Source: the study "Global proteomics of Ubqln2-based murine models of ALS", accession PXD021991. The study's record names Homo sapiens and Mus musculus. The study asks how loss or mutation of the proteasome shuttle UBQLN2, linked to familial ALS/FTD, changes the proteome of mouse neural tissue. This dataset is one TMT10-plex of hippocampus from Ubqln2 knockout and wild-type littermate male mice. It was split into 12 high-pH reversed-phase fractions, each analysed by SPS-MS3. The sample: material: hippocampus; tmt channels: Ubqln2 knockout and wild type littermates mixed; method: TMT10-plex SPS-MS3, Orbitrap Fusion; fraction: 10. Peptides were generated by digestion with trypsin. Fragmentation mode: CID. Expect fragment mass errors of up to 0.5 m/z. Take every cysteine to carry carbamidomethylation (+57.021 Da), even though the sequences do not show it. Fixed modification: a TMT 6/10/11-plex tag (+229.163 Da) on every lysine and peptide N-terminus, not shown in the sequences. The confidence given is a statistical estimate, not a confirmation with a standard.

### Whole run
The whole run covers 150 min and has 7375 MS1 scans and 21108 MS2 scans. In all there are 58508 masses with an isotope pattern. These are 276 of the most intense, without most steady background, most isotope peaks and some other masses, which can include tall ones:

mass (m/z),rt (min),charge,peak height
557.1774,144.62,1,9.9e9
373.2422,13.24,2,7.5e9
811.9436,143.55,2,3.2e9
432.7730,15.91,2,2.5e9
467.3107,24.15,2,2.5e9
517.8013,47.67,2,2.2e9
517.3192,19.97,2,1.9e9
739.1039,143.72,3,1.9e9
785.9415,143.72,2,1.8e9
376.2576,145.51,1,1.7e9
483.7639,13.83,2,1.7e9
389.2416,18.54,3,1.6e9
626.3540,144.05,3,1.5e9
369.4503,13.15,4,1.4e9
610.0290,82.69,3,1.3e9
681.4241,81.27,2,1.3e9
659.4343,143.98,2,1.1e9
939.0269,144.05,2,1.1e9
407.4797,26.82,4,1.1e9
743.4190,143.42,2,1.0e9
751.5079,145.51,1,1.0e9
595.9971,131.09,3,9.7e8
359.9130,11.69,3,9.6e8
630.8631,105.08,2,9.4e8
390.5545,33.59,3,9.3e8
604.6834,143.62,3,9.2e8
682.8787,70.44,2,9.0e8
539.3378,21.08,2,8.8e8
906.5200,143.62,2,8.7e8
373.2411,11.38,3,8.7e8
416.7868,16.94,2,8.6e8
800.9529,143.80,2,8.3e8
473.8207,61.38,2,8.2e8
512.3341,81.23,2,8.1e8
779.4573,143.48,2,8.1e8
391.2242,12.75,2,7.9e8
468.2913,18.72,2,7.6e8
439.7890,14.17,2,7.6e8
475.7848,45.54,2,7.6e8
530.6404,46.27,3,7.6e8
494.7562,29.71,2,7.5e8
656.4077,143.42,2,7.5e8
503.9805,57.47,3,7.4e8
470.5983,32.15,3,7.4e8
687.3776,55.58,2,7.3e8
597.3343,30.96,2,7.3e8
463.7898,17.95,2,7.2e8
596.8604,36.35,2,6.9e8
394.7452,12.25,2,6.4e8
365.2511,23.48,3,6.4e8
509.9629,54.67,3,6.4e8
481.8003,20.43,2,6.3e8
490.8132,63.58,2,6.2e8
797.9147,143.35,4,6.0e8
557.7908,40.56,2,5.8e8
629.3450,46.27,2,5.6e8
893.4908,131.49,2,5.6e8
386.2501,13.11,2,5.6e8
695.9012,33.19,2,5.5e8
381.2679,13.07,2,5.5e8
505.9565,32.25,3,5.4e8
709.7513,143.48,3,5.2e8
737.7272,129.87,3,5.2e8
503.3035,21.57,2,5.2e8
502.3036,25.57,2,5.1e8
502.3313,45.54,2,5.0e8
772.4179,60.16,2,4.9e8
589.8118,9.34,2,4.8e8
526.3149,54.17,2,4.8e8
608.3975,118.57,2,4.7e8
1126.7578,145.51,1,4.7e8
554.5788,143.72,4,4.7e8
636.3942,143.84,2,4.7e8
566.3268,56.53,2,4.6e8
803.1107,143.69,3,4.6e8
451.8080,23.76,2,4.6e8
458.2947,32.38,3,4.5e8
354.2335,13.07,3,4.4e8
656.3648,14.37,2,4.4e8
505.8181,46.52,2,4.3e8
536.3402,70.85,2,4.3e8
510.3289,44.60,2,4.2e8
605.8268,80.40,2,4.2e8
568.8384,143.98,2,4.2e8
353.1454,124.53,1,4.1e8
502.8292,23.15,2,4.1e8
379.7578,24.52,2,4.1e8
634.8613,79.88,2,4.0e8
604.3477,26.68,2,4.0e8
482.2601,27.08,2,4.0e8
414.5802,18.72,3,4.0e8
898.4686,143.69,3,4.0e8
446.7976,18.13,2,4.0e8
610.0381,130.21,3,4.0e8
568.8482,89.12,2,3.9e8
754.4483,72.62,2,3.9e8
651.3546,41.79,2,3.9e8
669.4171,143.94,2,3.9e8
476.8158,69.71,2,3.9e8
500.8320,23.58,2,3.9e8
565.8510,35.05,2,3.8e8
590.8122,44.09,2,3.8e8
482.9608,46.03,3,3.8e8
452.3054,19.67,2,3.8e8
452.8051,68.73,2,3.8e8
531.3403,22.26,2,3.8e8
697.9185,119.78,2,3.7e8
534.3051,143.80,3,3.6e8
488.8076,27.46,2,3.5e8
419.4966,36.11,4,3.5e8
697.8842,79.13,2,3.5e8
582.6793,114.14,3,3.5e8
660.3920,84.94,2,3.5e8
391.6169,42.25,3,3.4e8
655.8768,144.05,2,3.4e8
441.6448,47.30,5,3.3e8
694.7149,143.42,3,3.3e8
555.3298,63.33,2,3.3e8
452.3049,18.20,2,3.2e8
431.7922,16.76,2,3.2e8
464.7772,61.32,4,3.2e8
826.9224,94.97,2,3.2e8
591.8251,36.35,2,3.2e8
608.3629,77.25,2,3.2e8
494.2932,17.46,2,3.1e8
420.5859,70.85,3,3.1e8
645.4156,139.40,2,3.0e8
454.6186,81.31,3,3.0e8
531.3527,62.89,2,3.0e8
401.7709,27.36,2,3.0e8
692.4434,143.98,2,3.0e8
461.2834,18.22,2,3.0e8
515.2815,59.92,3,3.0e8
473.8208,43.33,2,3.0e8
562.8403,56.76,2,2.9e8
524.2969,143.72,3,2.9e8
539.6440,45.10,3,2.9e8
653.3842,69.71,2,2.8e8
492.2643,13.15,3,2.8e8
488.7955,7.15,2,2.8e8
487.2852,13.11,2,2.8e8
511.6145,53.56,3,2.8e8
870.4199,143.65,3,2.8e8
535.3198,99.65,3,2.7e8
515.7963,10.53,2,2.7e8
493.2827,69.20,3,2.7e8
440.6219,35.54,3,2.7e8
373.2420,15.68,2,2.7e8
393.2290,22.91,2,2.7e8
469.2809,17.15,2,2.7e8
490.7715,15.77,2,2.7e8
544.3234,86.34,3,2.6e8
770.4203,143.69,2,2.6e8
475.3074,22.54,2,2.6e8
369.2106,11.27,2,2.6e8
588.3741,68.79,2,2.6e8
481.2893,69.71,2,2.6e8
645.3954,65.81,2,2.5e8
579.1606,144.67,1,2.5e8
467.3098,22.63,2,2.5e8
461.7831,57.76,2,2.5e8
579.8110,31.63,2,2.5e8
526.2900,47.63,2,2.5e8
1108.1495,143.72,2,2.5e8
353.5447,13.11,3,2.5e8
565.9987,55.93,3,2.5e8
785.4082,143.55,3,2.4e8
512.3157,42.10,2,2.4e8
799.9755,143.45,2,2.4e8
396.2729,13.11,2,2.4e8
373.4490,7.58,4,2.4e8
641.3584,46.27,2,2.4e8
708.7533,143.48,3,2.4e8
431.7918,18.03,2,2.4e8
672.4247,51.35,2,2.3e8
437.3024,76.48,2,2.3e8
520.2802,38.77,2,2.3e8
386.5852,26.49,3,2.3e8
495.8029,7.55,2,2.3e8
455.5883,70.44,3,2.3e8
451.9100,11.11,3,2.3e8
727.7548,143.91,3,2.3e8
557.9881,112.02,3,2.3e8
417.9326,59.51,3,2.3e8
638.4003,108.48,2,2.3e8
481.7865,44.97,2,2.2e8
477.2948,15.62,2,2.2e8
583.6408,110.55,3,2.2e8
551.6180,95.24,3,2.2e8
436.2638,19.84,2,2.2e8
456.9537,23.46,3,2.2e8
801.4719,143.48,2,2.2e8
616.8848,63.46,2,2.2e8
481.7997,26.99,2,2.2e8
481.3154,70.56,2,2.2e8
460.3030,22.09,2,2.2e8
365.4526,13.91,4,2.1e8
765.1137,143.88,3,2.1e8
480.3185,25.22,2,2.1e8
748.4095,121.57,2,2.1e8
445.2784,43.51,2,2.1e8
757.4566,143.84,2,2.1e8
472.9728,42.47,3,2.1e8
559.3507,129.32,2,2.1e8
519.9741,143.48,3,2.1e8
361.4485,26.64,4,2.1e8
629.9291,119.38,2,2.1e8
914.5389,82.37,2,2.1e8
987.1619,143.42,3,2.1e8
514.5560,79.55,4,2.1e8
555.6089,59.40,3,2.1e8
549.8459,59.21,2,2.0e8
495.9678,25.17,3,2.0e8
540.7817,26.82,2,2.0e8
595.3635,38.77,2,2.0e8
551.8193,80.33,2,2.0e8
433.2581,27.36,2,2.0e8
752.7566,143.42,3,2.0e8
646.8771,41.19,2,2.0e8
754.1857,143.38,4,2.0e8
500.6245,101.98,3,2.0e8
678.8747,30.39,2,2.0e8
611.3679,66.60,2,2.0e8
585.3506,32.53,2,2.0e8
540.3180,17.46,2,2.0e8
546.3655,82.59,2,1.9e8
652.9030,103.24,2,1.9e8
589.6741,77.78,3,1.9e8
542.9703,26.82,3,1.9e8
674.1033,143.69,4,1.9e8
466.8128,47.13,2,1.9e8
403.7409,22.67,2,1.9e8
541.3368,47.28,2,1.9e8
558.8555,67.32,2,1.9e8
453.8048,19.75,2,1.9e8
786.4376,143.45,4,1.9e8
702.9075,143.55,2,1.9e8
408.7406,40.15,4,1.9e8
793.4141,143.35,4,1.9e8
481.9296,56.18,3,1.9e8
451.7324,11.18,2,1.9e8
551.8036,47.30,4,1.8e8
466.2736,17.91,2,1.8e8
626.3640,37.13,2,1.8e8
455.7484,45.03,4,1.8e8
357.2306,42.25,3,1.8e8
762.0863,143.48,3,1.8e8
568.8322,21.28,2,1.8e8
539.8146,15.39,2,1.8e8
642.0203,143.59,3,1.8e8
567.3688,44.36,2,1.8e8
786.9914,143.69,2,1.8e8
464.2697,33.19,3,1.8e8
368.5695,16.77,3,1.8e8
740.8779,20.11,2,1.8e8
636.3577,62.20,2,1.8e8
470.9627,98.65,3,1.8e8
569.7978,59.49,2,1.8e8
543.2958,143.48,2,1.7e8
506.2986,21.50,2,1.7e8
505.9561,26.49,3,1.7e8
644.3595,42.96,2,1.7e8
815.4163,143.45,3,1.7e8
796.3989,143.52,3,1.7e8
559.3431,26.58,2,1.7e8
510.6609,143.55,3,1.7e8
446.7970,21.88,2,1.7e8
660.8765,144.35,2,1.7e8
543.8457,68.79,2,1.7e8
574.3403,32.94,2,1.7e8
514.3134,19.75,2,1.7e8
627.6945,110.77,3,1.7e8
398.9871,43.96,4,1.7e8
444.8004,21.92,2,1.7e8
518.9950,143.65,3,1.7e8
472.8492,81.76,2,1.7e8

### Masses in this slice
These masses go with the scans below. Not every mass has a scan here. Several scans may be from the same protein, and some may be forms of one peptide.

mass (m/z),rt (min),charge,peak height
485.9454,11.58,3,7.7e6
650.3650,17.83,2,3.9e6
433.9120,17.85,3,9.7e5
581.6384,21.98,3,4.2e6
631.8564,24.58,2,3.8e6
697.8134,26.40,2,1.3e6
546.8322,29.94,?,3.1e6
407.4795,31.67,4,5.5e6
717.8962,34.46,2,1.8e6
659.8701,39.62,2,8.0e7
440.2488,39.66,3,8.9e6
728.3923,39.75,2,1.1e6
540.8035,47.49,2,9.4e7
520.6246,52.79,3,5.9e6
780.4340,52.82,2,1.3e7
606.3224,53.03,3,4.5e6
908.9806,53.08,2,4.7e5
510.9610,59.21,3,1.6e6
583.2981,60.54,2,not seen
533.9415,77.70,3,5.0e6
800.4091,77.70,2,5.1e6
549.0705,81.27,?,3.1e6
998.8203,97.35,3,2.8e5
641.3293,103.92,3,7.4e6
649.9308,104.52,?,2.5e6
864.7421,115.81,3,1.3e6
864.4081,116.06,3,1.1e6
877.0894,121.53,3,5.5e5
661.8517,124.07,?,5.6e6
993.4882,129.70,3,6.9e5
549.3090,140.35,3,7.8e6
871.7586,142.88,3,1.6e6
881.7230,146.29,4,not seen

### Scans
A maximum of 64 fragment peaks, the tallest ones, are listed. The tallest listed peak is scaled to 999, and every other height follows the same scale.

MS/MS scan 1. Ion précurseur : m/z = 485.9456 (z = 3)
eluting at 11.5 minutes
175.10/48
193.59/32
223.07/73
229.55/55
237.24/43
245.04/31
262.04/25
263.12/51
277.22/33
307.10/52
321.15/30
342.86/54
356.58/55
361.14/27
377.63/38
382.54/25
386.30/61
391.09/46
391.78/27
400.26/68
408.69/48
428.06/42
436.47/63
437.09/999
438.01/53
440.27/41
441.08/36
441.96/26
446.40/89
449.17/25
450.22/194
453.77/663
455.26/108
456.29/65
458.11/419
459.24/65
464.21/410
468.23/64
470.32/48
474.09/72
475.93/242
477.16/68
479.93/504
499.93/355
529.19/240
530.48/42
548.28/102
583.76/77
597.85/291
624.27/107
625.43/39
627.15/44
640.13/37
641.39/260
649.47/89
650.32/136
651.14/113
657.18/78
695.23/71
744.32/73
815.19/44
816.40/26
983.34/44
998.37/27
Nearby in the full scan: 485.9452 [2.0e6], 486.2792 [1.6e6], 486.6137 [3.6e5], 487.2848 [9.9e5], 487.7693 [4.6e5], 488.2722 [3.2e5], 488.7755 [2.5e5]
Possible peptides: {"RSPAASQAPVSR": 0.99}
Source protein: Phosphodiesterase (Pde4b, B1AWC9)
Labelled peaks: 175.10 -> y1+ | 262.04 -> y2+ | 361.14 -> y3+ | 458.11 -> y4+ | 529.19 -> y5+ | 657.18 -> y6+ | 744.32 -> y7+ | 983.34 -> y10+ | 386.30 -> b1+ | 464.21 -> b7++ | 998.37 -> b8+ | 499.93 -> b8++ | 548.28 -> b9++ | 597.85 -> b10++ | 245.04 -> y2-NH3+ | 624.27 -> b4-NH3+ | 455.26 -> b2-H2O+ or b7-H2O++ | 641.39 -> b4+ or b11++ | 479.93 -> parent-H2O+++ | 459.24 -> y4+ M+1 | 625.43 -> b4-NH3+ M+1

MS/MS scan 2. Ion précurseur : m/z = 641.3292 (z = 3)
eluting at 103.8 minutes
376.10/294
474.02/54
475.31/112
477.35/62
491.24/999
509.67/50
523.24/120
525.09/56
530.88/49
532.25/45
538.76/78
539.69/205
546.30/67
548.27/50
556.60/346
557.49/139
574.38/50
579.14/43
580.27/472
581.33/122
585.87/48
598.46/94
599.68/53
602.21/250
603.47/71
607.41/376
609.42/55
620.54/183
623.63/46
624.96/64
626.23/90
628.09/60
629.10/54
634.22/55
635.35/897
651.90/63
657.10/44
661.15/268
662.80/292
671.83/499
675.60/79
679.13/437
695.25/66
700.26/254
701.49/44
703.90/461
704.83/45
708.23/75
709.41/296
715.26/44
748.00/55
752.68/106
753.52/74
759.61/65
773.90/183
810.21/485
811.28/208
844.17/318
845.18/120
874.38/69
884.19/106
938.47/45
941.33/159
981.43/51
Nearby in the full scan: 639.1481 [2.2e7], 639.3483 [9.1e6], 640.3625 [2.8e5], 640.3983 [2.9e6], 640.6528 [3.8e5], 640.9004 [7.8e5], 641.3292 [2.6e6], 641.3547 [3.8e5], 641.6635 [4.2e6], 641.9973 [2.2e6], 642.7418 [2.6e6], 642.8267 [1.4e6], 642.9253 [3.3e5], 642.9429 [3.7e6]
Possible peptides: {"AEGDIEHMTEGFK": 0.99}
Source protein: Ataxin-10 (Atxn10, P28658)
Labelled peaks: 376.10 -> y1+ | 523.24 -> y2+ | 580.27 -> y3+ | 810.21 -> y5+ | 941.33 -> y6+ | 539.69 -> y7++ | 661.15 -> y9++ | 602.21 -> b4+ | 715.26 -> b5+ | 844.17 -> b6+ | 981.43 -> b7+ | 491.24 -> b7++ | 556.60 -> b8++ | 607.41 -> b9++ | 671.83 -> b10++ | 700.26 -> b11++ | 773.90 -> b12++ | 662.80 -> b10-H2O++ | 709.41 -> y4+ or y10-H2O++ | 635.35 -> parent-H2O+++ | 581.33 -> y3+ M+1 | 845.18 -> b6+ M+1

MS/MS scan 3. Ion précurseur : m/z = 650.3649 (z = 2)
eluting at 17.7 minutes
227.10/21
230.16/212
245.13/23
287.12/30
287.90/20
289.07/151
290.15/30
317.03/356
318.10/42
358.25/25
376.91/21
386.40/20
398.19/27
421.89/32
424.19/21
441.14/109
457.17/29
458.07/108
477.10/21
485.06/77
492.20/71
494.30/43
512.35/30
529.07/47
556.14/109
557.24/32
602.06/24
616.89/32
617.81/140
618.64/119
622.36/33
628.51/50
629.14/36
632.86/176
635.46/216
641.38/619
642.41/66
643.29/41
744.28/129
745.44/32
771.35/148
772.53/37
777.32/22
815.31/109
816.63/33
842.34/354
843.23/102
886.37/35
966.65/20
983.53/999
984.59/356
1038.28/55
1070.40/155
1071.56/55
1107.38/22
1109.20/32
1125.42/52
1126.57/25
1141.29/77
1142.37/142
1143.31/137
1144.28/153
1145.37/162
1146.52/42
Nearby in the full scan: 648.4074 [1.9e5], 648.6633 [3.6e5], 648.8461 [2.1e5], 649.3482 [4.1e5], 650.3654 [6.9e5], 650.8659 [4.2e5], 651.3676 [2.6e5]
Against scan 1, this peptide measures about 156.10 Da lighter. Shared peaks include that scan's y4+, y7+ and y10+. Shifted by that mass: that scan's b8+ to 842.34 (b7+ here).
Possible peptides: {"SPAASQAPVSR": 0.99}
Source protein: Phosphodiesterase (Pde4b, B1AWC9)
Labelled peaks: 458.07 -> y4+ | 744.28 -> y7+ | 815.31 -> y8+ | 886.37 -> y9+ | 983.53 -> y10+ | 492.20 -> y10++ | 317.03 -> b1+ | 485.06 -> b3+ | 556.14 -> b4+ | 643.29 -> b5+ | 771.35 -> b6+ | 842.34 -> b7+ | 1125.42 -> b10+ | 441.14 -> y4-NH3+ | 289.07 -> a1+ | 457.17 -> a3+ | 641.38 -> parent-H2O++ | 557.24 -> b4+ M+1 | 745.44 -> y7+ M+1 | 772.53 -> b6+ M+1 | 843.23 -> b7+ M+1 | 984.59 -> y10+ M+1 | 1126.57 -> b10+ M+1

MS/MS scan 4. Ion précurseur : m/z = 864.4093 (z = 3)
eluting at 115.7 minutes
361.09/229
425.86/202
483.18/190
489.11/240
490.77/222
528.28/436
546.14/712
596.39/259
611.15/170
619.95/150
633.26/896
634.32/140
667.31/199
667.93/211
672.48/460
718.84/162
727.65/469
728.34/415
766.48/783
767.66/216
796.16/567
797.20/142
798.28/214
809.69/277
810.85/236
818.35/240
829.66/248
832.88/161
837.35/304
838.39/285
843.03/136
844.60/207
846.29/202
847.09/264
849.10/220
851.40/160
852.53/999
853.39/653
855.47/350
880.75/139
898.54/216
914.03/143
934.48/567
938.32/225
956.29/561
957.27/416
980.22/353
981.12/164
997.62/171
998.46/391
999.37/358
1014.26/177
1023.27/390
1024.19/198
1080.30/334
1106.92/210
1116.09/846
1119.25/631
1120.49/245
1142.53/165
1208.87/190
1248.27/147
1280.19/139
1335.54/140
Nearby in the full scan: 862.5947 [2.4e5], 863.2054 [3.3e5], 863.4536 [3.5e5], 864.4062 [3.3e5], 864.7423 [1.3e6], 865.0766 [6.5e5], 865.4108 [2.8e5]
Possible peptides: {"GPVLAVTMGSNSEYCYSGGADAR": 0.99}
Source protein: Striatin-4 (Strn4, P58404)
Labelled peaks: 361.09 -> y3+ | 489.11 -> y5+ | 546.14 -> y6+ | 633.26 -> y7+ | 796.16 -> y8+ | 956.29 -> y9+ | 1119.25 -> y10+ | 1248.27 -> y11+ | 1335.54 -> y12+ | 483.18 -> b3+ | 596.39 -> b4+ | 667.31 -> b5+ | 766.48 -> b6+ | 1142.53 -> b10+ | 672.48 -> b12++ | 818.35 -> b14++ | 898.54 -> b15++ | 980.22 -> b16++ | 1023.27 -> b17++ | 1080.30 -> b19++ | 1116.09 -> b20++ | 1208.87 -> b22++ | 938.32 -> y9-H2O+ | 619.95 -> b11-H2O++ | 1106.92 -> b20-H2O++ | 998.46 -> b8+ or y19++ | 634.32 -> y7+ M+1 | 767.66 -> b6+ M+1 | 957.27 -> y9+ M+1

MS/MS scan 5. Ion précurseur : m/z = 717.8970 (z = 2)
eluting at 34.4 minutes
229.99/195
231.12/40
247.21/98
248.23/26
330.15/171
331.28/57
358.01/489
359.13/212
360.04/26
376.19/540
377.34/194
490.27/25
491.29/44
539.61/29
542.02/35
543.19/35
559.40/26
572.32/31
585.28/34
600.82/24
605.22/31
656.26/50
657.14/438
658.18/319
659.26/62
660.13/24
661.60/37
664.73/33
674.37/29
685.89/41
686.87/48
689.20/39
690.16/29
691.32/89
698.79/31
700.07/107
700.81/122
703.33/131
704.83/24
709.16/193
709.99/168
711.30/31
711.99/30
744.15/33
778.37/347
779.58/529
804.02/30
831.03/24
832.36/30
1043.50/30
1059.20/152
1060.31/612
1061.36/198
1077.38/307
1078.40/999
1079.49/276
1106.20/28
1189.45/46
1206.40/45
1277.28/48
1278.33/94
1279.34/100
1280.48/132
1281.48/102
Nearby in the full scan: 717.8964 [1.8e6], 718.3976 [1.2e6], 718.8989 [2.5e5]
Possible peptides: {"QPSDSSIDK": 0.99}
Source protein: Huntingtin (Htt, P42859)
Labelled peaks: 376.19 -> y1+ | 691.32 -> y4+ | 778.37 -> y5+ | 1077.38 -> y8+ | 358.01 -> b1+ | 542.02 -> b3+ | 657.14 -> b4+ | 744.15 -> b5+ | 1059.20 -> b8+ | 674.37 -> y4-NH3+ | 330.15 -> a1+ | 377.34 -> y1+ M+1

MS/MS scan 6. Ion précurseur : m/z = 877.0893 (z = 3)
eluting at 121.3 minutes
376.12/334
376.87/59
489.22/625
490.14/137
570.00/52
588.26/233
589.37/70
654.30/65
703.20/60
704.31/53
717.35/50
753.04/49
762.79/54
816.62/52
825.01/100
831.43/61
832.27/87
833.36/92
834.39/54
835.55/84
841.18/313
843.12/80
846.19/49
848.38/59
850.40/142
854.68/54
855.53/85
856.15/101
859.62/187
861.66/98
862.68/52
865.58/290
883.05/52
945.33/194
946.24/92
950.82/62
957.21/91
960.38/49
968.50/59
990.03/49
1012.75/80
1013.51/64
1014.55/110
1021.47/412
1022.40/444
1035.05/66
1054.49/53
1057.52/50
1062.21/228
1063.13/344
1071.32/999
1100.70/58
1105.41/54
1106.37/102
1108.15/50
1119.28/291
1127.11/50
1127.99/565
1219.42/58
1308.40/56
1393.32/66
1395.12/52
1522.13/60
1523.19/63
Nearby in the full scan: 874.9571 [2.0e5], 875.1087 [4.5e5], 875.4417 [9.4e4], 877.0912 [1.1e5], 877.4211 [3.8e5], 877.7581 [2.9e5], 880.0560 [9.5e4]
Possible peptides: {"GTWEELCNSSEM(ox)ENEVLK": 0.99}
Source protein: Fatty acid CoA ligase Acsl3 (Acsl3, Q9CZW4)
Labelled peaks: 376.12 -> y1+ | 489.22 -> y2+ | 588.26 -> y3+ | 717.35 -> y4+ | 831.43 -> y5+ | 960.38 -> y6+ | 762.79 -> y11++ | 843.12 -> y12++ | 703.20 -> b4+ | 832.27 -> b5+ | 945.33 -> b6+ | 1105.41 -> b7+ | 1219.42 -> b8+ | 835.55 -> b12++ | 957.21 -> b14++ | 1021.47 -> b15++ | 1071.32 -> b16++ | 1127.99 -> b17++ | 490.14 -> y2+ M+1 | 589.37 -> y3+ M+1 | 946.24 -> b6+ M+1

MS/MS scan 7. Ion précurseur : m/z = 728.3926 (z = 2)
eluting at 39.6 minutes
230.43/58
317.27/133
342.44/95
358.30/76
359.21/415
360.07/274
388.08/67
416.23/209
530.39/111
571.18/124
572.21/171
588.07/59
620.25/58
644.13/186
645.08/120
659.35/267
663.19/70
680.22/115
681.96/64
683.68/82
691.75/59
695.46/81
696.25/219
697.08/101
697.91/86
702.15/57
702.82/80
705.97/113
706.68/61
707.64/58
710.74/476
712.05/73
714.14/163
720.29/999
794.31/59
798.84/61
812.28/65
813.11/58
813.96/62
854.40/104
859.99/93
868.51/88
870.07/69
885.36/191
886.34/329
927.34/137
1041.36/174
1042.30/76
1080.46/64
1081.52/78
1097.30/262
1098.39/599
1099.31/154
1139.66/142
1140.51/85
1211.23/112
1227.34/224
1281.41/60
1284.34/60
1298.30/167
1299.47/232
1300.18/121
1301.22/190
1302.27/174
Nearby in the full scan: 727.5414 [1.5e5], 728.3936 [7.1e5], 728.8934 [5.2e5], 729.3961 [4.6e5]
Possible peptides: {"SVNGGPGSPDLAR": 0.99}
Source protein: Protocadherin 7 (Pcdh7, A0A0A6YY83)
Labelled peaks: 359.21 -> y3+ | 571.18 -> y5+ | 358.30 -> y7++ | 812.28 -> y8+ | 1139.66 -> y12+ | 317.27 -> b1+ | 416.23 -> b2+ | 530.39 -> b3+ | 644.13 -> b5+ | 885.36 -> b8+ | 1097.30 -> b10+ | 1281.41 -> b12+ | 794.31 -> y8-H2O+ | 868.51 -> b8-NH3+ | 1080.46 -> b10-NH3+ | 388.08 -> a2+ | 720.29 -> parent-NH3++ | 1140.51 -> y12+ M+1

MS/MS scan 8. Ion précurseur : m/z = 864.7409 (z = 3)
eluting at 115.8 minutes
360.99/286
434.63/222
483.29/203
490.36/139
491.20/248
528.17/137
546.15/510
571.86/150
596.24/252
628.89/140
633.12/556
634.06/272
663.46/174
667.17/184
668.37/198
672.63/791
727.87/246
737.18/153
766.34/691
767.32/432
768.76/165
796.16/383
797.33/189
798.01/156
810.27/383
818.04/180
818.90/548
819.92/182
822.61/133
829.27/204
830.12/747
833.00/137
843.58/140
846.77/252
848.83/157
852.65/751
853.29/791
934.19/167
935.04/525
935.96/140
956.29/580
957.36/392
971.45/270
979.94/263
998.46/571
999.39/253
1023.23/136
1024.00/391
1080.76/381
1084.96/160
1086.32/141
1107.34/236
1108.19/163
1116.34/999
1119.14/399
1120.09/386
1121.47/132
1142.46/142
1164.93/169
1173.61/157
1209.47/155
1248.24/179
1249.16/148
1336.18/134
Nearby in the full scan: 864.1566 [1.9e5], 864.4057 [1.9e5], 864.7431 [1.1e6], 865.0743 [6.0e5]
Possible peptides: {"GPVLAVTMGSNSEYCYSGGADAR via the M+1 peak": 0.99}
Source protein: Striatin-4 (Strn4, P58404)
Labelled peaks: 360.99 -> y3+ | 546.15 -> y6+ | 633.12 -> y7+ | 796.16 -> y8+ | 956.29 -> y9+ | 1119.14 -> y10+ | 1248.24 -> y11+ | 668.37 -> y12++ | 768.76 -> y14++ | 483.29 -> b3+ | 596.24 -> b4+ | 667.17 -> b5+ | 766.34 -> b6+ | 1142.46 -> b10+ | 628.89 -> b11++ | 672.63 -> b12++ | 818.90 -> b14++ | 979.94 -> b16++ | 1023.23 -> b17++ | 1080.76 -> b19++ | 1116.34 -> b20++ | 1173.61 -> b21++ | 727.87 -> b13-H2O++ | 528.17 -> y6-H2O+ or b9++ | 998.46 -> b8+ or y19++ | 634.06 -> y7+ M+1 | 767.32 -> b6+ M+1 | 957.36 -> y9+ M+1 | 1249.16 -> y11+ M+1

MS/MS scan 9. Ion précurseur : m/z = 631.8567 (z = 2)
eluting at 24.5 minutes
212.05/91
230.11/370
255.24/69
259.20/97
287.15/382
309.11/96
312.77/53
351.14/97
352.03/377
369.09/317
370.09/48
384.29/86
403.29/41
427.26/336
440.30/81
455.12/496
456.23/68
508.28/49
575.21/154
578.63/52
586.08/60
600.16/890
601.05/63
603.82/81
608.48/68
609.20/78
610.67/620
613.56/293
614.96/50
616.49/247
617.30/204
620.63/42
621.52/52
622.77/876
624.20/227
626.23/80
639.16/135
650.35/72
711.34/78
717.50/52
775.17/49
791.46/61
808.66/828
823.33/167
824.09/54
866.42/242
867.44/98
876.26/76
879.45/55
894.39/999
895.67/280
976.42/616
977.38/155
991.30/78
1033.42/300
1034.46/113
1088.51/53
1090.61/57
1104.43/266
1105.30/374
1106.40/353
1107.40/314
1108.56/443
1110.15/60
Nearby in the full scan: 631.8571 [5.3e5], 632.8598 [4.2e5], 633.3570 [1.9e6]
Possible peptides: {"GPAPSPSAPPR": 0.99}
Source protein: Dapper homolog 3 (Dact3, Q0PHV7)
Labelled peaks: 369.09 -> y3+ | 624.20 -> y6+ | 312.77 -> y6++ | 711.34 -> y7+ | 879.45 -> y9+ | 976.42 -> y10+ | 287.15 -> b1+ | 384.29 -> b2+ | 455.12 -> b3+ | 639.16 -> b5+ | 823.33 -> b7+ | 894.39 -> b8+ | 991.30 -> b9+ | 1088.51 -> b10+ | 351.14 -> y3-H2O+ | 259.20 -> a1+ | 427.26 -> a3+ | 866.42 -> a8+ | 440.30 -> y4+ or y9++ | 622.77 -> parent-H2O++ | 370.09 -> y3+ M+1 | 456.23 -> b3+ M+1 | 977.38 -> y10+ M+1

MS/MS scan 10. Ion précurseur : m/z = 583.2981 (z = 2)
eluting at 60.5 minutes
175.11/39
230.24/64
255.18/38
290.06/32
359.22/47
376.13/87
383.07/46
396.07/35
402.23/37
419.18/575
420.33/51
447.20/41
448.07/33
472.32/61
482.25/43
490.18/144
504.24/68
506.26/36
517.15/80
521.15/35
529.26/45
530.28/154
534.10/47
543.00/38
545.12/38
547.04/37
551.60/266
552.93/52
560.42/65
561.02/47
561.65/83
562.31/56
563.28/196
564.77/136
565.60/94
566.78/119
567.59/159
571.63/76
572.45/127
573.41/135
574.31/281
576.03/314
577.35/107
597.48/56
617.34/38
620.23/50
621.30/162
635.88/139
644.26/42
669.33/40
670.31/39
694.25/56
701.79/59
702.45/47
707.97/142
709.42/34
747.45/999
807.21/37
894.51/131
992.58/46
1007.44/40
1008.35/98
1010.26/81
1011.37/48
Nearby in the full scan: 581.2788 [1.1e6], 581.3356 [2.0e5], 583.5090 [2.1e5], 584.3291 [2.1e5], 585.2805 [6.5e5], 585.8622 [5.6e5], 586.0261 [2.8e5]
Possible peptides: {"EICDFPR": 0.90}
Source protein: Synaptotagmin-4 (Syt4, P40749)
Labelled peaks: 175.11 -> y1+ | 419.18 -> y3+ | 694.25 -> y5+ | 359.22 -> b1+ | 472.32 -> b2+ | 747.45 -> b4+ | 894.51 -> b5+ | 255.18 -> y2-NH3+ | 402.23 -> y3-NH3+ | 574.31 -> parent-H2O++ | 420.33 -> y3+ M+1

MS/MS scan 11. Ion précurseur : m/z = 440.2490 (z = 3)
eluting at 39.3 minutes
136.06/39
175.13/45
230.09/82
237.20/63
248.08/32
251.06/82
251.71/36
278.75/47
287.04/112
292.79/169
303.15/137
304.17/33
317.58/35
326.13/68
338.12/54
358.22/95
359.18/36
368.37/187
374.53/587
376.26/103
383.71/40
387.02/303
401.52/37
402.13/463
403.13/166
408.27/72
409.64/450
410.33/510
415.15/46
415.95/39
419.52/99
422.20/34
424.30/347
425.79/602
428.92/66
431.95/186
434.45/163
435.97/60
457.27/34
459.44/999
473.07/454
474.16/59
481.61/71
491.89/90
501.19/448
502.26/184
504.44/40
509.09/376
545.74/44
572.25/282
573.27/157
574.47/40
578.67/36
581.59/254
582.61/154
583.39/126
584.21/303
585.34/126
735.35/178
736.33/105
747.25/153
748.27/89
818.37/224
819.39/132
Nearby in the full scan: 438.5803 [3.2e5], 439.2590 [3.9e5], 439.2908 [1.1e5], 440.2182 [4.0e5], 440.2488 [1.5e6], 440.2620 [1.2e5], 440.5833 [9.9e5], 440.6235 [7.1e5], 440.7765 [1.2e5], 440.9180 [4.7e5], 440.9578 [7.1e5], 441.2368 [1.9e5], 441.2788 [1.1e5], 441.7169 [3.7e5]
Possible peptides: {"QPEYAVVQR": 0.99}
Source protein: Neuronal cell adhesion molecule (Nrcam, Q810U4)
Labelled peaks: 175.13 -> y1+ | 303.15 -> y2+ | 402.13 -> y3+ | 501.19 -> y4+ | 251.06 -> y4++ | 572.25 -> y5+ | 287.04 -> y5++ | 735.35 -> y6+ | 368.37 -> y6++ | 358.22 -> b1+ | 584.21 -> b3+ | 747.25 -> b4+ | 374.53 -> b4++ | 818.37 -> b5+ | 409.64 -> b5++ | 459.44 -> b6++ | 509.09 -> b7++ | 434.45 -> parent-H2O+++ | 136.06 -> imm Y | 403.13 -> y3+ M+1 | 502.26 -> y4+ M+1 | 585.34 -> b3+ M+1 | 736.33 -> y6+ M+1 | 748.27 -> b4+ M+1 | 819.39 -> b5+ M+1

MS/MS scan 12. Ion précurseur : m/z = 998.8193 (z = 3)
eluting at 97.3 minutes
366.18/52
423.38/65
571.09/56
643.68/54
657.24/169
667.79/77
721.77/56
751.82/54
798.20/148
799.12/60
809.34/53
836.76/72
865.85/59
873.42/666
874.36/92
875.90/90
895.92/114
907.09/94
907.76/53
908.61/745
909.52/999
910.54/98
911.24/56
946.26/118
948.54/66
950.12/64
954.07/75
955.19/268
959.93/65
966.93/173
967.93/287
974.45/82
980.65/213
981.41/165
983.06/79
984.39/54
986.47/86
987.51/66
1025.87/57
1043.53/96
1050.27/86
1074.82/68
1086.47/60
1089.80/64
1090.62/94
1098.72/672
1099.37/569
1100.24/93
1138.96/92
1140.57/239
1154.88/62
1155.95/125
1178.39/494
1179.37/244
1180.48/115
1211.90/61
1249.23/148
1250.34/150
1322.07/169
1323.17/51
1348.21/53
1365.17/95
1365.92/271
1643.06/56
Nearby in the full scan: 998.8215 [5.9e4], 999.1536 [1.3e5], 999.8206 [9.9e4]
Possible peptides: {"EKEPAEGNESSEAPSPVNAM(ox)NSFV": 0.90}
Source protein: Neuronal cell adhesion molecule (Nrcam, Q810U4)
Labelled peaks: 798.20 -> y7+ | 1178.39 -> y11+ | 1249.23 -> y12+ | 423.38 -> b3++ | 657.24 -> b8++ | 721.77 -> b9++ | 873.42 -> b12++ | 908.61 -> b13++ | 1098.72 -> b17++ | 1155.95 -> b18++ | 1322.07 -> b21++ | 1365.92 -> b22++ | 948.54 -> b14-H2O++ | 799.12 -> y7+ M+1 | 1179.37 -> y11+ M+1

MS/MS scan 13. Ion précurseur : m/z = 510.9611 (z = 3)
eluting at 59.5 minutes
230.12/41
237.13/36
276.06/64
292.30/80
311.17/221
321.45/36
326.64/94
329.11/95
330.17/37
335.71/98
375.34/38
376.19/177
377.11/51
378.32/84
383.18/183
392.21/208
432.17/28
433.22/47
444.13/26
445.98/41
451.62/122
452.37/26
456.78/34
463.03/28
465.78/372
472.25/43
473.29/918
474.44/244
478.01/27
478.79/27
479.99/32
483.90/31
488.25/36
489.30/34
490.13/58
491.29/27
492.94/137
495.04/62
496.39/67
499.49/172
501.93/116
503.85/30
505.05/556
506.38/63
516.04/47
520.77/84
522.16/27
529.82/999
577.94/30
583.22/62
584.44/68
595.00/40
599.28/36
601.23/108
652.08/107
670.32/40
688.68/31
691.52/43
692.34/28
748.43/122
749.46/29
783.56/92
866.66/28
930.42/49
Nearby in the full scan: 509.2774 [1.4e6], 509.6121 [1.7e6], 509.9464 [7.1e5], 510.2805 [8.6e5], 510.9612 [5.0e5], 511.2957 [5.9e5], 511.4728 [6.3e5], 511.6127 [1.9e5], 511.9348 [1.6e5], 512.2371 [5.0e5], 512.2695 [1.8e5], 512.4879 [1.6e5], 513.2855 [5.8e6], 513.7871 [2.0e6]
Possible peptides: {"SEHSLFQPK": 0.99}
Source protein: Neuron navigator 1 (Nav1, Q8CH77)
Labelled peaks: 376.19 -> y1+ | 473.29 -> y2+ | 601.23 -> y3+ | 748.43 -> y4+ | 583.22 -> b3+ | 670.32 -> b4+ | 335.71 -> b4++ | 392.21 -> b5++ | 930.42 -> b6+ | 465.78 -> b6++ | 529.82 -> b7++ | 326.64 -> b4-H2O++ | 383.18 -> b5-H2O++ | 520.77 -> b7-H2O++ | 505.05 -> parent-H2O+++ | 377.11 -> y1+ M+1 | 474.44 -> y2+ M+1 | 749.46 -> y4+ M+1

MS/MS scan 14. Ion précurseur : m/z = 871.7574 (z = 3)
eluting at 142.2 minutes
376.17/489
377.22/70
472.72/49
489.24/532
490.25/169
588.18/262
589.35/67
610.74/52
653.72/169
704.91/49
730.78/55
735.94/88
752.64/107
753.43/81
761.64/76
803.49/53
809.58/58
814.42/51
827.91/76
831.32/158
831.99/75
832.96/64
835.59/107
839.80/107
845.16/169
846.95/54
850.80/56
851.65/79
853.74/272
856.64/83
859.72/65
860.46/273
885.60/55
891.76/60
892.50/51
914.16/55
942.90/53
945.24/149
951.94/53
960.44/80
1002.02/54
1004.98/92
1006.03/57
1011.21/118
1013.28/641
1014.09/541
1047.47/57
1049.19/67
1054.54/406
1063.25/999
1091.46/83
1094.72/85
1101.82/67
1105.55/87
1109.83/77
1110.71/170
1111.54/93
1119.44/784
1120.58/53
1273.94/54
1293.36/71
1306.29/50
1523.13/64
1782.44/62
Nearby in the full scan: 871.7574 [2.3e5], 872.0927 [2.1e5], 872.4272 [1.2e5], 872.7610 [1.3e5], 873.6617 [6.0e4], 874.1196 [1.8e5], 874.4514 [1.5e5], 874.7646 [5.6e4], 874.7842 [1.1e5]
Relative to scan 6, this peptide measures about 16.00 Da lighter. The peaks in common include that scan's b6+, b7+, y1+, y2+, y3+, y5+ and y6+. Shifted by that mass, divided by the ion's charge: that scan's b15++ to 1013.28, b16++ to 1063.25.
Possible peptides: {"GTWEELCNSSEMENEVLK": 0.99}
Source protein: Fatty acid CoA ligase Acsl3 (Acsl3, Q9CZW4)
Labelled peaks: 376.17 -> y1+ | 489.24 -> y2+ | 588.18 -> y3+ | 831.32 -> y5+ | 960.44 -> y6+ | 1091.46 -> y7+ | 945.24 -> b6+ | 1105.55 -> b7+ | 1306.29 -> b9+ | 653.72 -> b9++ | 761.64 -> b11++ | 1782.44 -> b13+ | 1013.28 -> b15++ | 1063.25 -> b16++ | 1119.44 -> b17++ | 752.64 -> b11-H2O++ | 1110.71 -> b17-H2O++ | 377.22 -> y1+ M+1 | 490.25 -> y2+ M+1 | 589.35 -> y3+ M+1

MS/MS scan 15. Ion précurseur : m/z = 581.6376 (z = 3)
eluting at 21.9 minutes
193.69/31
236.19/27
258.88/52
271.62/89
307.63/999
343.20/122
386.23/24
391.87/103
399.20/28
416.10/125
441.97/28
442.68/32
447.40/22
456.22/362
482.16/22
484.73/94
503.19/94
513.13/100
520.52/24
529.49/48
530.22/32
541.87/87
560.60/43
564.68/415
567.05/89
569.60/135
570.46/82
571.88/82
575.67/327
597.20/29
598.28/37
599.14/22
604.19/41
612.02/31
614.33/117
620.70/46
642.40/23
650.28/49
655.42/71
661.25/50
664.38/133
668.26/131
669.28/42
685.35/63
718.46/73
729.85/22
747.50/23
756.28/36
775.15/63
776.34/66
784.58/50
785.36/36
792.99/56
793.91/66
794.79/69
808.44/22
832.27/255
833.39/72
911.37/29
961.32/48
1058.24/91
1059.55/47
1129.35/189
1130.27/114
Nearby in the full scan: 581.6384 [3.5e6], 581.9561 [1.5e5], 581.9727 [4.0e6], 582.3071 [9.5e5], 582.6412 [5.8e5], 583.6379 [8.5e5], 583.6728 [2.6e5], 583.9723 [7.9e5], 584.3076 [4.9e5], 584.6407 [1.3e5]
Possible peptides: {"RLDAPEGGGGTSPSGR": 0.99}
Source protein: Protocadherin 7 (Pcdh7, A0A0A6YY83)
Labelled peaks: 416.10 -> y4+ | 503.19 -> y5+ | 604.19 -> y6+ | 661.25 -> y7+ | 775.15 -> y9+ | 832.27 -> y10+ | 961.32 -> y11+ | 1058.24 -> y12+ | 1129.35 -> y13+ | 386.23 -> b1+ | 193.69 -> b1++ | 614.33 -> b3+ | 307.63 -> b3++ | 685.35 -> b4+ | 343.20 -> b4++ | 391.87 -> b5++ | 911.37 -> b6+ | 456.22 -> b6++ | 484.73 -> b7++ | 513.13 -> b8++ | 541.87 -> b9++ | 620.70 -> b11++ | 664.38 -> b12++ | 756.28 -> b14++ | 597.20 -> b3-NH3+ | 668.26 -> b4-NH3+ | 575.67 -> parent-H2O+++ | 669.28 -> b4-NH3+ M+1 | 833.39 -> y10+ M+1 | 1130.27 -> y13+ M+1

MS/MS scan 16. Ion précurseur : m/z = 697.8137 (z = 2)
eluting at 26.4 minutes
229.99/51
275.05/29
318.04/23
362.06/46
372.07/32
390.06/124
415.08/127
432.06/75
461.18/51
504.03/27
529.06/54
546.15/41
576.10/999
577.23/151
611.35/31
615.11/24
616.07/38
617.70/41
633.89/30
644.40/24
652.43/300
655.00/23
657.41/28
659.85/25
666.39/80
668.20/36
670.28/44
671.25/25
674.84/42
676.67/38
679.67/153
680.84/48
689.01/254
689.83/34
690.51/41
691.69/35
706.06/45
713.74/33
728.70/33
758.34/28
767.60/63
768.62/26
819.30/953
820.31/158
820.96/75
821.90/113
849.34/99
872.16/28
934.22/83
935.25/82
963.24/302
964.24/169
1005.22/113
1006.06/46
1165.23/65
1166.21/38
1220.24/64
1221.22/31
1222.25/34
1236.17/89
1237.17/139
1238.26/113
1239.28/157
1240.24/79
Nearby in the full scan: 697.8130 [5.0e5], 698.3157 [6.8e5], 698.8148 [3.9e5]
Possible peptides: {"CADICNPCR": 0.99}
Source protein: High affinity 3',5'-cyclic-AMP phosphodiesterase 7A (Pde7a, P70453) (or a close relative)
Labelled peaks: 432.06 -> y3+ | 546.15 -> y4+ | 706.06 -> y5+ | 819.30 -> y6+ | 934.22 -> y7+ | 1005.22 -> y8+ | 390.06 -> b1+ | 461.18 -> b2+ | 576.10 -> b3+ | 849.34 -> b5+ | 963.24 -> b6+ | 1220.24 -> b8+ | 318.04 -> y2-NH3+ | 415.08 -> y3-NH3+ | 529.06 -> y4-NH3+ | 362.06 -> a1+ | 577.23 -> b3+ M+1 | 820.31 -> y6+ M+1 | 964.24 -> b6+ M+1 | 1006.06 -> y8+ M+1 | 1221.22 -> b8+ M+1

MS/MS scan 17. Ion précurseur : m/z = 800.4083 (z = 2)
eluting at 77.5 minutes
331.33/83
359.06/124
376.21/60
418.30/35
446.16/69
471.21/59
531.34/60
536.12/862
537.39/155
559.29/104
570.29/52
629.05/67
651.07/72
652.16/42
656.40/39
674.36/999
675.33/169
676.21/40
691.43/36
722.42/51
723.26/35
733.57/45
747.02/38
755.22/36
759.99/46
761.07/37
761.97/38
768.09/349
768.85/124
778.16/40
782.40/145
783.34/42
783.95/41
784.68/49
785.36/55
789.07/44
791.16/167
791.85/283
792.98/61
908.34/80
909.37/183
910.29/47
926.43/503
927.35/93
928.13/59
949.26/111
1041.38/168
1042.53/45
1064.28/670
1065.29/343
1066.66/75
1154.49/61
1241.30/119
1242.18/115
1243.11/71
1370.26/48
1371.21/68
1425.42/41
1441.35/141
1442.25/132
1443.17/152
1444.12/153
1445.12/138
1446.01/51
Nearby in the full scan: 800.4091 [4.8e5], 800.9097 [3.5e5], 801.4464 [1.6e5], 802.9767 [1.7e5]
Possible peptides: {"ESLDQFDCK": 0.99}
Source protein: Exportin-5 (Xpo5, Q924C1)
Labelled peaks: 376.21 -> y1+ | 536.12 -> y2+ | 651.07 -> y3+ | 926.43 -> y5+ | 1041.38 -> y6+ | 1154.49 -> y7+ | 1241.30 -> y8+ | 359.06 -> b1+ | 446.16 -> b2+ | 559.29 -> b3+ | 674.36 -> b4+ | 949.26 -> b6+ | 1064.28 -> b7+ | 908.34 -> y5-H2O+ | 909.37 -> y5-NH3+ | 656.40 -> b4-H2O+ | 785.36 -> b5-NH3+ | 418.30 -> a2+ | 531.34 -> a3+ | 791.16 -> parent-H2O++ | 675.33 -> b4+ M+1 | 910.29 -> y5-NH3+ M+1 | 927.35 -> y5+ M+1 | 1042.53 -> y6+ M+1 | 1065.29 -> b7+ M+1 | 1242.18 -> y8+ M+1

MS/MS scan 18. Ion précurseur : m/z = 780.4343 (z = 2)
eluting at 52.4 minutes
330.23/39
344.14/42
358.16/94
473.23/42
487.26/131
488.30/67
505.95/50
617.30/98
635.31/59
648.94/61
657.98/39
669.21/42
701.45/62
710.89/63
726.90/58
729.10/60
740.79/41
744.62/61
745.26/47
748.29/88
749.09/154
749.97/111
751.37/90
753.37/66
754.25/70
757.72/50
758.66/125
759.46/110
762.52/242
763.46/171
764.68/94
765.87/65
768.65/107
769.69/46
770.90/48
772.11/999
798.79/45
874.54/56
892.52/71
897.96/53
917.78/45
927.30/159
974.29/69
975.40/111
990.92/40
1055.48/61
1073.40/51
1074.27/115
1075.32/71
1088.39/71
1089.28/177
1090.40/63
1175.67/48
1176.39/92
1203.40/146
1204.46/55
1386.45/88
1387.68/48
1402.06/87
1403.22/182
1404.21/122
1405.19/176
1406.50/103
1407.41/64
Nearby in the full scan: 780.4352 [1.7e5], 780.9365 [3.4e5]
Possible peptides: {"QEVTGSSAVSPIR": 0.99}
Source protein: Connector enhancer of kinase suppressor of ras 2 (Cnksr2, Q80YA9)
Labelled peaks: 358.16 -> b1+ | 487.26 -> b2+ | 1088.39 -> b9+ | 1175.67 -> b10+ | 1055.48 -> y11-H2O+ | 330.23 -> a1+

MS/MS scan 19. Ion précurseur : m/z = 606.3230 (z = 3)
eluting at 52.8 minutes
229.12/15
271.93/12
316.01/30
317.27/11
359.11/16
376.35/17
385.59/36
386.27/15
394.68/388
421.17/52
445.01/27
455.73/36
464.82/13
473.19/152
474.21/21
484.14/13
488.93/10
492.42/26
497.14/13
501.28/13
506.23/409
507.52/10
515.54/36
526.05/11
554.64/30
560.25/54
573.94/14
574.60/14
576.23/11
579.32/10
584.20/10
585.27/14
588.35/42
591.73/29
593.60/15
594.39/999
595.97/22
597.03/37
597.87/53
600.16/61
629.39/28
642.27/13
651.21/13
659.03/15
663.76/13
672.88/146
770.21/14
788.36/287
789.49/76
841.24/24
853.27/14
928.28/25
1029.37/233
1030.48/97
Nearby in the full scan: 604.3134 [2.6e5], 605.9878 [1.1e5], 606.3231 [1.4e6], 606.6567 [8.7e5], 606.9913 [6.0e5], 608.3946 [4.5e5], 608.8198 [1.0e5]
Possible peptides: {"EPGEQASTPMSPK": 0.99}
Source protein: Huntingtin (Htt, P42859)
Labelled peaks: 473.19 -> y2+ | 560.25 -> y3+ | 788.36 -> y5+ | 394.68 -> y5++ | 445.01 -> y6++ | 588.35 -> y9++ | 841.24 -> b6+ | 421.17 -> b6++ | 928.28 -> b7+ | 1029.37 -> b8+ | 629.39 -> b10++ | 672.88 -> b11++ | 455.73 -> b7-H2O++ | 506.23 -> b8-H2O++ | 554.64 -> b9-H2O++ | 474.21 -> y2+ M+1 | 789.49 -> y5+ M+1 | 1030.48 -> b8+ M+1

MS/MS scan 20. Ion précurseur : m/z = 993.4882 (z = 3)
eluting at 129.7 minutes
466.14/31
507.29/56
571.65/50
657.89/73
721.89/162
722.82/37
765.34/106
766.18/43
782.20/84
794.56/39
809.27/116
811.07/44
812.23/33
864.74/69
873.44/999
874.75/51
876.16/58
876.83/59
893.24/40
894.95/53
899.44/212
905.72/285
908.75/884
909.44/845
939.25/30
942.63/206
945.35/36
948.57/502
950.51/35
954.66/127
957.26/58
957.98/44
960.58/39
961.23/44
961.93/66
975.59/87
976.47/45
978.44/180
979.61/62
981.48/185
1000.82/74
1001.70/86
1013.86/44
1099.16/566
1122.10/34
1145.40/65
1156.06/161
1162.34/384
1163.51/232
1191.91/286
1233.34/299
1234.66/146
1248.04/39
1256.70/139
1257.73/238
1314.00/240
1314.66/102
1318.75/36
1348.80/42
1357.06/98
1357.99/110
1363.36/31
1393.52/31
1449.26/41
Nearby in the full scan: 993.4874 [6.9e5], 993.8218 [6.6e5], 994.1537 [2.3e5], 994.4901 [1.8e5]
Against scan 12, this peptide measures about 15.99 Da lighter. The peaks in common include that scan's b9++, b12++, b13++, b17++ and b18++. Moved by the same mass, divided by the ion's charge: that scan's b21++ to 1314.00, b22++ to 1357.99, y7+ to 782.20, y11+ to 1162.34, y12+ to 1233.34.
Possible peptides: {"EKEPAEGNESSEAPSPVNAMNSFV": 0.99}
Source protein: Neuronal cell adhesion molecule (Nrcam, Q810U4)
Labelled peaks: 466.14 -> y4+ | 782.20 -> y7+ | 978.44 -> y9+ | 1162.34 -> y11+ | 1233.34 -> y12+ | 942.63 -> b4+ | 507.29 -> b5++ | 721.89 -> b9++ | 809.27 -> b11++ | 873.44 -> b12++ | 908.75 -> b13++ | 1099.16 -> b17++ | 1156.06 -> b18++ | 1191.91 -> b19++ | 1314.00 -> b21++ | 1357.99 -> b22++ | 948.57 -> b14-H2O++ | 765.34 -> b10++ or y7-NH3+ | 979.61 -> y9+ M+1 | 1163.51 -> y11+ M+1

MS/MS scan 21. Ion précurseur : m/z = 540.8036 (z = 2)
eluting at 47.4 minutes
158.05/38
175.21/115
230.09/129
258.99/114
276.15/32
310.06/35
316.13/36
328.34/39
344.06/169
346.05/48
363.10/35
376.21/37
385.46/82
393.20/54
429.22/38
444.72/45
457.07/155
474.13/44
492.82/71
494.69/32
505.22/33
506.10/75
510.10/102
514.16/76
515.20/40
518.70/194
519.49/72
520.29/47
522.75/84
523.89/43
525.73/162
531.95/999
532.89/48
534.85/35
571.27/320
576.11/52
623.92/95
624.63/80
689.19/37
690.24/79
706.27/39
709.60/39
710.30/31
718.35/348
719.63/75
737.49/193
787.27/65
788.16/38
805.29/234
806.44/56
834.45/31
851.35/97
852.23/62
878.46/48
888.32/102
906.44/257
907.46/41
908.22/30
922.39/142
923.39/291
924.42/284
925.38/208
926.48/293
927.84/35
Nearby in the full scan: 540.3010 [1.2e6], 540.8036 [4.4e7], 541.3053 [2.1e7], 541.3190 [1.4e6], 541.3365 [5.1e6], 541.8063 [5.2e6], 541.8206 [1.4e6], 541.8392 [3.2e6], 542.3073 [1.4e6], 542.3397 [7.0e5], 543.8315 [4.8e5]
Possible peptides: {"NLNFSTR": 0.99}
Source protein: Neuronal cell adhesion molecule (Nrcam, Q810U4)
Labelled peaks: 175.21 -> y1+ | 276.15 -> y2+ | 363.10 -> y3+ | 510.10 -> y4+ | 737.49 -> y6+ | 344.06 -> b1+ | 457.07 -> b2+ | 571.27 -> b3+ | 718.35 -> b4+ | 805.29 -> b5+ | 906.44 -> b6+ | 158.05 -> y1-NH3+ | 258.99 -> y2-NH3+ | 346.05 -> y3-NH3+ | 787.27 -> b5-H2O+ | 888.32 -> b6-H2O+ | 316.13 -> a1+ | 429.22 -> a2+ | 878.46 -> a6+ | 531.95 -> parent-H2O++ | 788.16 -> b5-H2O+ M+1 | 806.44 -> b5+ M+1 | 907.46 -> b6+ M+1

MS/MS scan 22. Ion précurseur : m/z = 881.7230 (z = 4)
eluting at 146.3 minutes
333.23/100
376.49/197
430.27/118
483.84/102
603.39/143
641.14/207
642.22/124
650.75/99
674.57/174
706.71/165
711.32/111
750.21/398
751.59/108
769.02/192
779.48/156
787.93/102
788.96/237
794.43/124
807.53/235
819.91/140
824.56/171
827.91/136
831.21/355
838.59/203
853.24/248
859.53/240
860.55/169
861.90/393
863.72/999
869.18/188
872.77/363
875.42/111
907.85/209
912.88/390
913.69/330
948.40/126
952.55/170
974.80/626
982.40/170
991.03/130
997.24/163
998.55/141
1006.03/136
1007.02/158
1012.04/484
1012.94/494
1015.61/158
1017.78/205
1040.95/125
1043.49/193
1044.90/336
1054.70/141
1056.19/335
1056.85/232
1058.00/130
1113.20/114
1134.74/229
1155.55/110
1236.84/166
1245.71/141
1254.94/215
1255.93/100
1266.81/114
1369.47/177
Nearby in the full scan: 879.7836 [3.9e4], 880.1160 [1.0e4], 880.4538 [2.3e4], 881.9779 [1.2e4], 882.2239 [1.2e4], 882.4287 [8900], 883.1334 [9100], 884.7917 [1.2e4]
Possible peptides: {"TVPPAVTGVTFLSGGQSEEEASINLNAINK plus a sodium ion in place of a proton (+21.982 Da), site not determined": 0.40}
Source protein: Fructose-bisphosphate aldolase A (Aldoa, P05064), if the peptide is right
Labelled peaks: 376.49 -> y1+ | 603.39 -> y3+ | 674.57 -> y4+ | 1015.61 -> y7+ | 1012.94 -> y17++ | 1056.19 -> y18++ | 1113.20 -> y19++ | 430.27 -> b2+ | 794.43 -> b6+ | 952.55 -> b8+ | 807.53 -> b15++ | 1155.55 -> b21++ | 998.55 -> y7-NH3+ | 1134.74 -> b10-H2O+

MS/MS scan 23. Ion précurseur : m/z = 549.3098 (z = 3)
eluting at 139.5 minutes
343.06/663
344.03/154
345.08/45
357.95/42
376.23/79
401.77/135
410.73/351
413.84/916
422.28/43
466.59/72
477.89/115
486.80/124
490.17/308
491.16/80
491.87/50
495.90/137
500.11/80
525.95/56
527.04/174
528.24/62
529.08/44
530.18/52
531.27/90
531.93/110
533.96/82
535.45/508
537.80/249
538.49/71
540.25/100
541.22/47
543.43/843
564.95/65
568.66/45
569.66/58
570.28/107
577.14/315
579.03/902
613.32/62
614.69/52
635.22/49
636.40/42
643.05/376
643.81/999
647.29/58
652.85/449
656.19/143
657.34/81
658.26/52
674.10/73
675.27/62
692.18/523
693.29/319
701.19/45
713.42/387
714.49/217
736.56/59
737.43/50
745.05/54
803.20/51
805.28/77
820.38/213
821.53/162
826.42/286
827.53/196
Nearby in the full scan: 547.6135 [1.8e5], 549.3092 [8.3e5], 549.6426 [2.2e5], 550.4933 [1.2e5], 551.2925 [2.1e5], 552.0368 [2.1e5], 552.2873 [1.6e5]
Possible peptides: {"LAIEGLQDSFPAR": 0.99}
Source protein: Clavesin-1 (Clvs1, Q9D4C9) (or a close relative)
Labelled peaks: 490.17 -> y4+ | 577.14 -> y5+ | 692.18 -> y6+ | 820.38 -> y7+ | 410.73 -> y7++ | 495.90 -> y9++ | 527.04 -> b3+ | 656.19 -> b4+ | 713.42 -> b5+ | 826.42 -> b6+ | 413.84 -> b6++ | 477.89 -> b7++ | 535.45 -> b8++ | 579.03 -> b9++ | 486.80 -> y9-H2O++ | 343.06 -> y3+ or b1+ | 543.43 -> parent-H2O+++ | 491.16 -> y4+ M+1 | 528.24 -> b3+ M+1 | 657.34 -> b4+ M+1 | 714.49 -> b5+ M+1 | 827.53 -> b6+ M+1

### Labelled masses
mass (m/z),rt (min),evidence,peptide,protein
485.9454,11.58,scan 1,RSPAASQAPVSR,Pde4b
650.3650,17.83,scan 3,SPAASQAPVSR,Pde4b
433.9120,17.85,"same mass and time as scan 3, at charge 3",SPAASQAPVSR,Pde4b
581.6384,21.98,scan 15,RLDAPEGGGGTSPSGR,Pcdh7
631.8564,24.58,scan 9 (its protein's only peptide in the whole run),GPAPSPSAPPR,Dact3 (rests on one peptide)
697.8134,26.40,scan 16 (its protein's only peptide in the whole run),CADICNPCR,Pde7a (or a close relative) (rests on one peptide)
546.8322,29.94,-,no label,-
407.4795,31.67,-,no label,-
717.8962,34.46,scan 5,QPSDSSIDK,Htt
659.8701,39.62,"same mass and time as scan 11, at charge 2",QPEYAVVQR,Nrcam
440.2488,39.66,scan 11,QPEYAVVQR,Nrcam
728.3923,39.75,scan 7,SVNGGPGSPDLAR,Pcdh7
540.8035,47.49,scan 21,NLNFSTR,Nrcam
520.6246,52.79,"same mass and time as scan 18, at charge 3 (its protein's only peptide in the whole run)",QEVTGSSAVSPIR,Cnksr2 (rests on one peptide)
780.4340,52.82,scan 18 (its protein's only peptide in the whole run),QEVTGSSAVSPIR,Cnksr2 (rests on one peptide)
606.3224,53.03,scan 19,EPGEQASTPMSPK,Htt
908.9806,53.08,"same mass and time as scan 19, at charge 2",EPGEQASTPMSPK,Htt
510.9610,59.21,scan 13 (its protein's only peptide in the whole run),SEHSLFQPK,Nav1 (rests on one peptide)
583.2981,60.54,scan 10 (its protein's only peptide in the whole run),EICDFPR,Syt4 (rests on one peptide)
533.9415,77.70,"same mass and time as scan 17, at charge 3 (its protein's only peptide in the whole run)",ESLDQFDCK,Xpo5 (rests on one peptide)
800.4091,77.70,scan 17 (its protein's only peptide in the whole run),ESLDQFDCK,Xpo5 (rests on one peptide)
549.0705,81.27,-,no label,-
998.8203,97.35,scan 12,EKEPAEGNESSEAPSPVNAM(ox)NSFV,Nrcam
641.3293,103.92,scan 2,AEGDIEHMTEGFK,Atxn10
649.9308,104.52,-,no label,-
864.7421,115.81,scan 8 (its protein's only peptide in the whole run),GPVLAVTMGSNSEYCYSGGADAR via the M+1 peak,Strn4 (rests on one peptide)
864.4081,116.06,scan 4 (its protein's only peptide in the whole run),GPVLAVTMGSNSEYCYSGGADAR,Strn4 (rests on one peptide)
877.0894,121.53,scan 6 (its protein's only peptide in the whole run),GTWEELCNSSEM(ox)ENEVLK,Acsl3 (rests on one peptide)
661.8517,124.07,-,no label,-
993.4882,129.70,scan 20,EKEPAEGNESSEAPSPVNAMNSFV,Nrcam
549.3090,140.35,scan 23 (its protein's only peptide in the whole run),LAIEGLQDSFPAR,Clvs1 (or a close relative) (rests on one peptide)
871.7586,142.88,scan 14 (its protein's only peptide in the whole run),GTWEELCNSSEMENEVLK,Acsl3 (rests on one peptide)
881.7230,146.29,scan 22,TVPPAVTGVTFLSGGQSEEEASINLNAINK + a sodium ion in place of a proton (+21.982 Da) (site open) (only a guess),"Aldoa, if the peptide is right"

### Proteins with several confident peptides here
- Scans 1 and 3: 2 peptides of Phosphodiesterase (Pde4b, B1AWC9). These scans cover residues 196-207 of its 736 residues.
- Scans 5 and 19: 2 peptides of Huntingtin (Htt, P42859). These scans cover residues 618-626 and 1169-1181 of its 3119 residues.
- Scans 7 and 15: 2 peptides of Protocadherin 7 (Pcdh7, A0A0A6YY83). These scans cover residues 225-240 and 982-994 of its 1255 residues.
- Scans 11, 12, 20 and 21: 3 peptides of Neuronal cell adhesion molecule (Nrcam, Q810U4). These scans cover residues 545-553, 1011-1017 and 1233-1256 of its 1256 residues.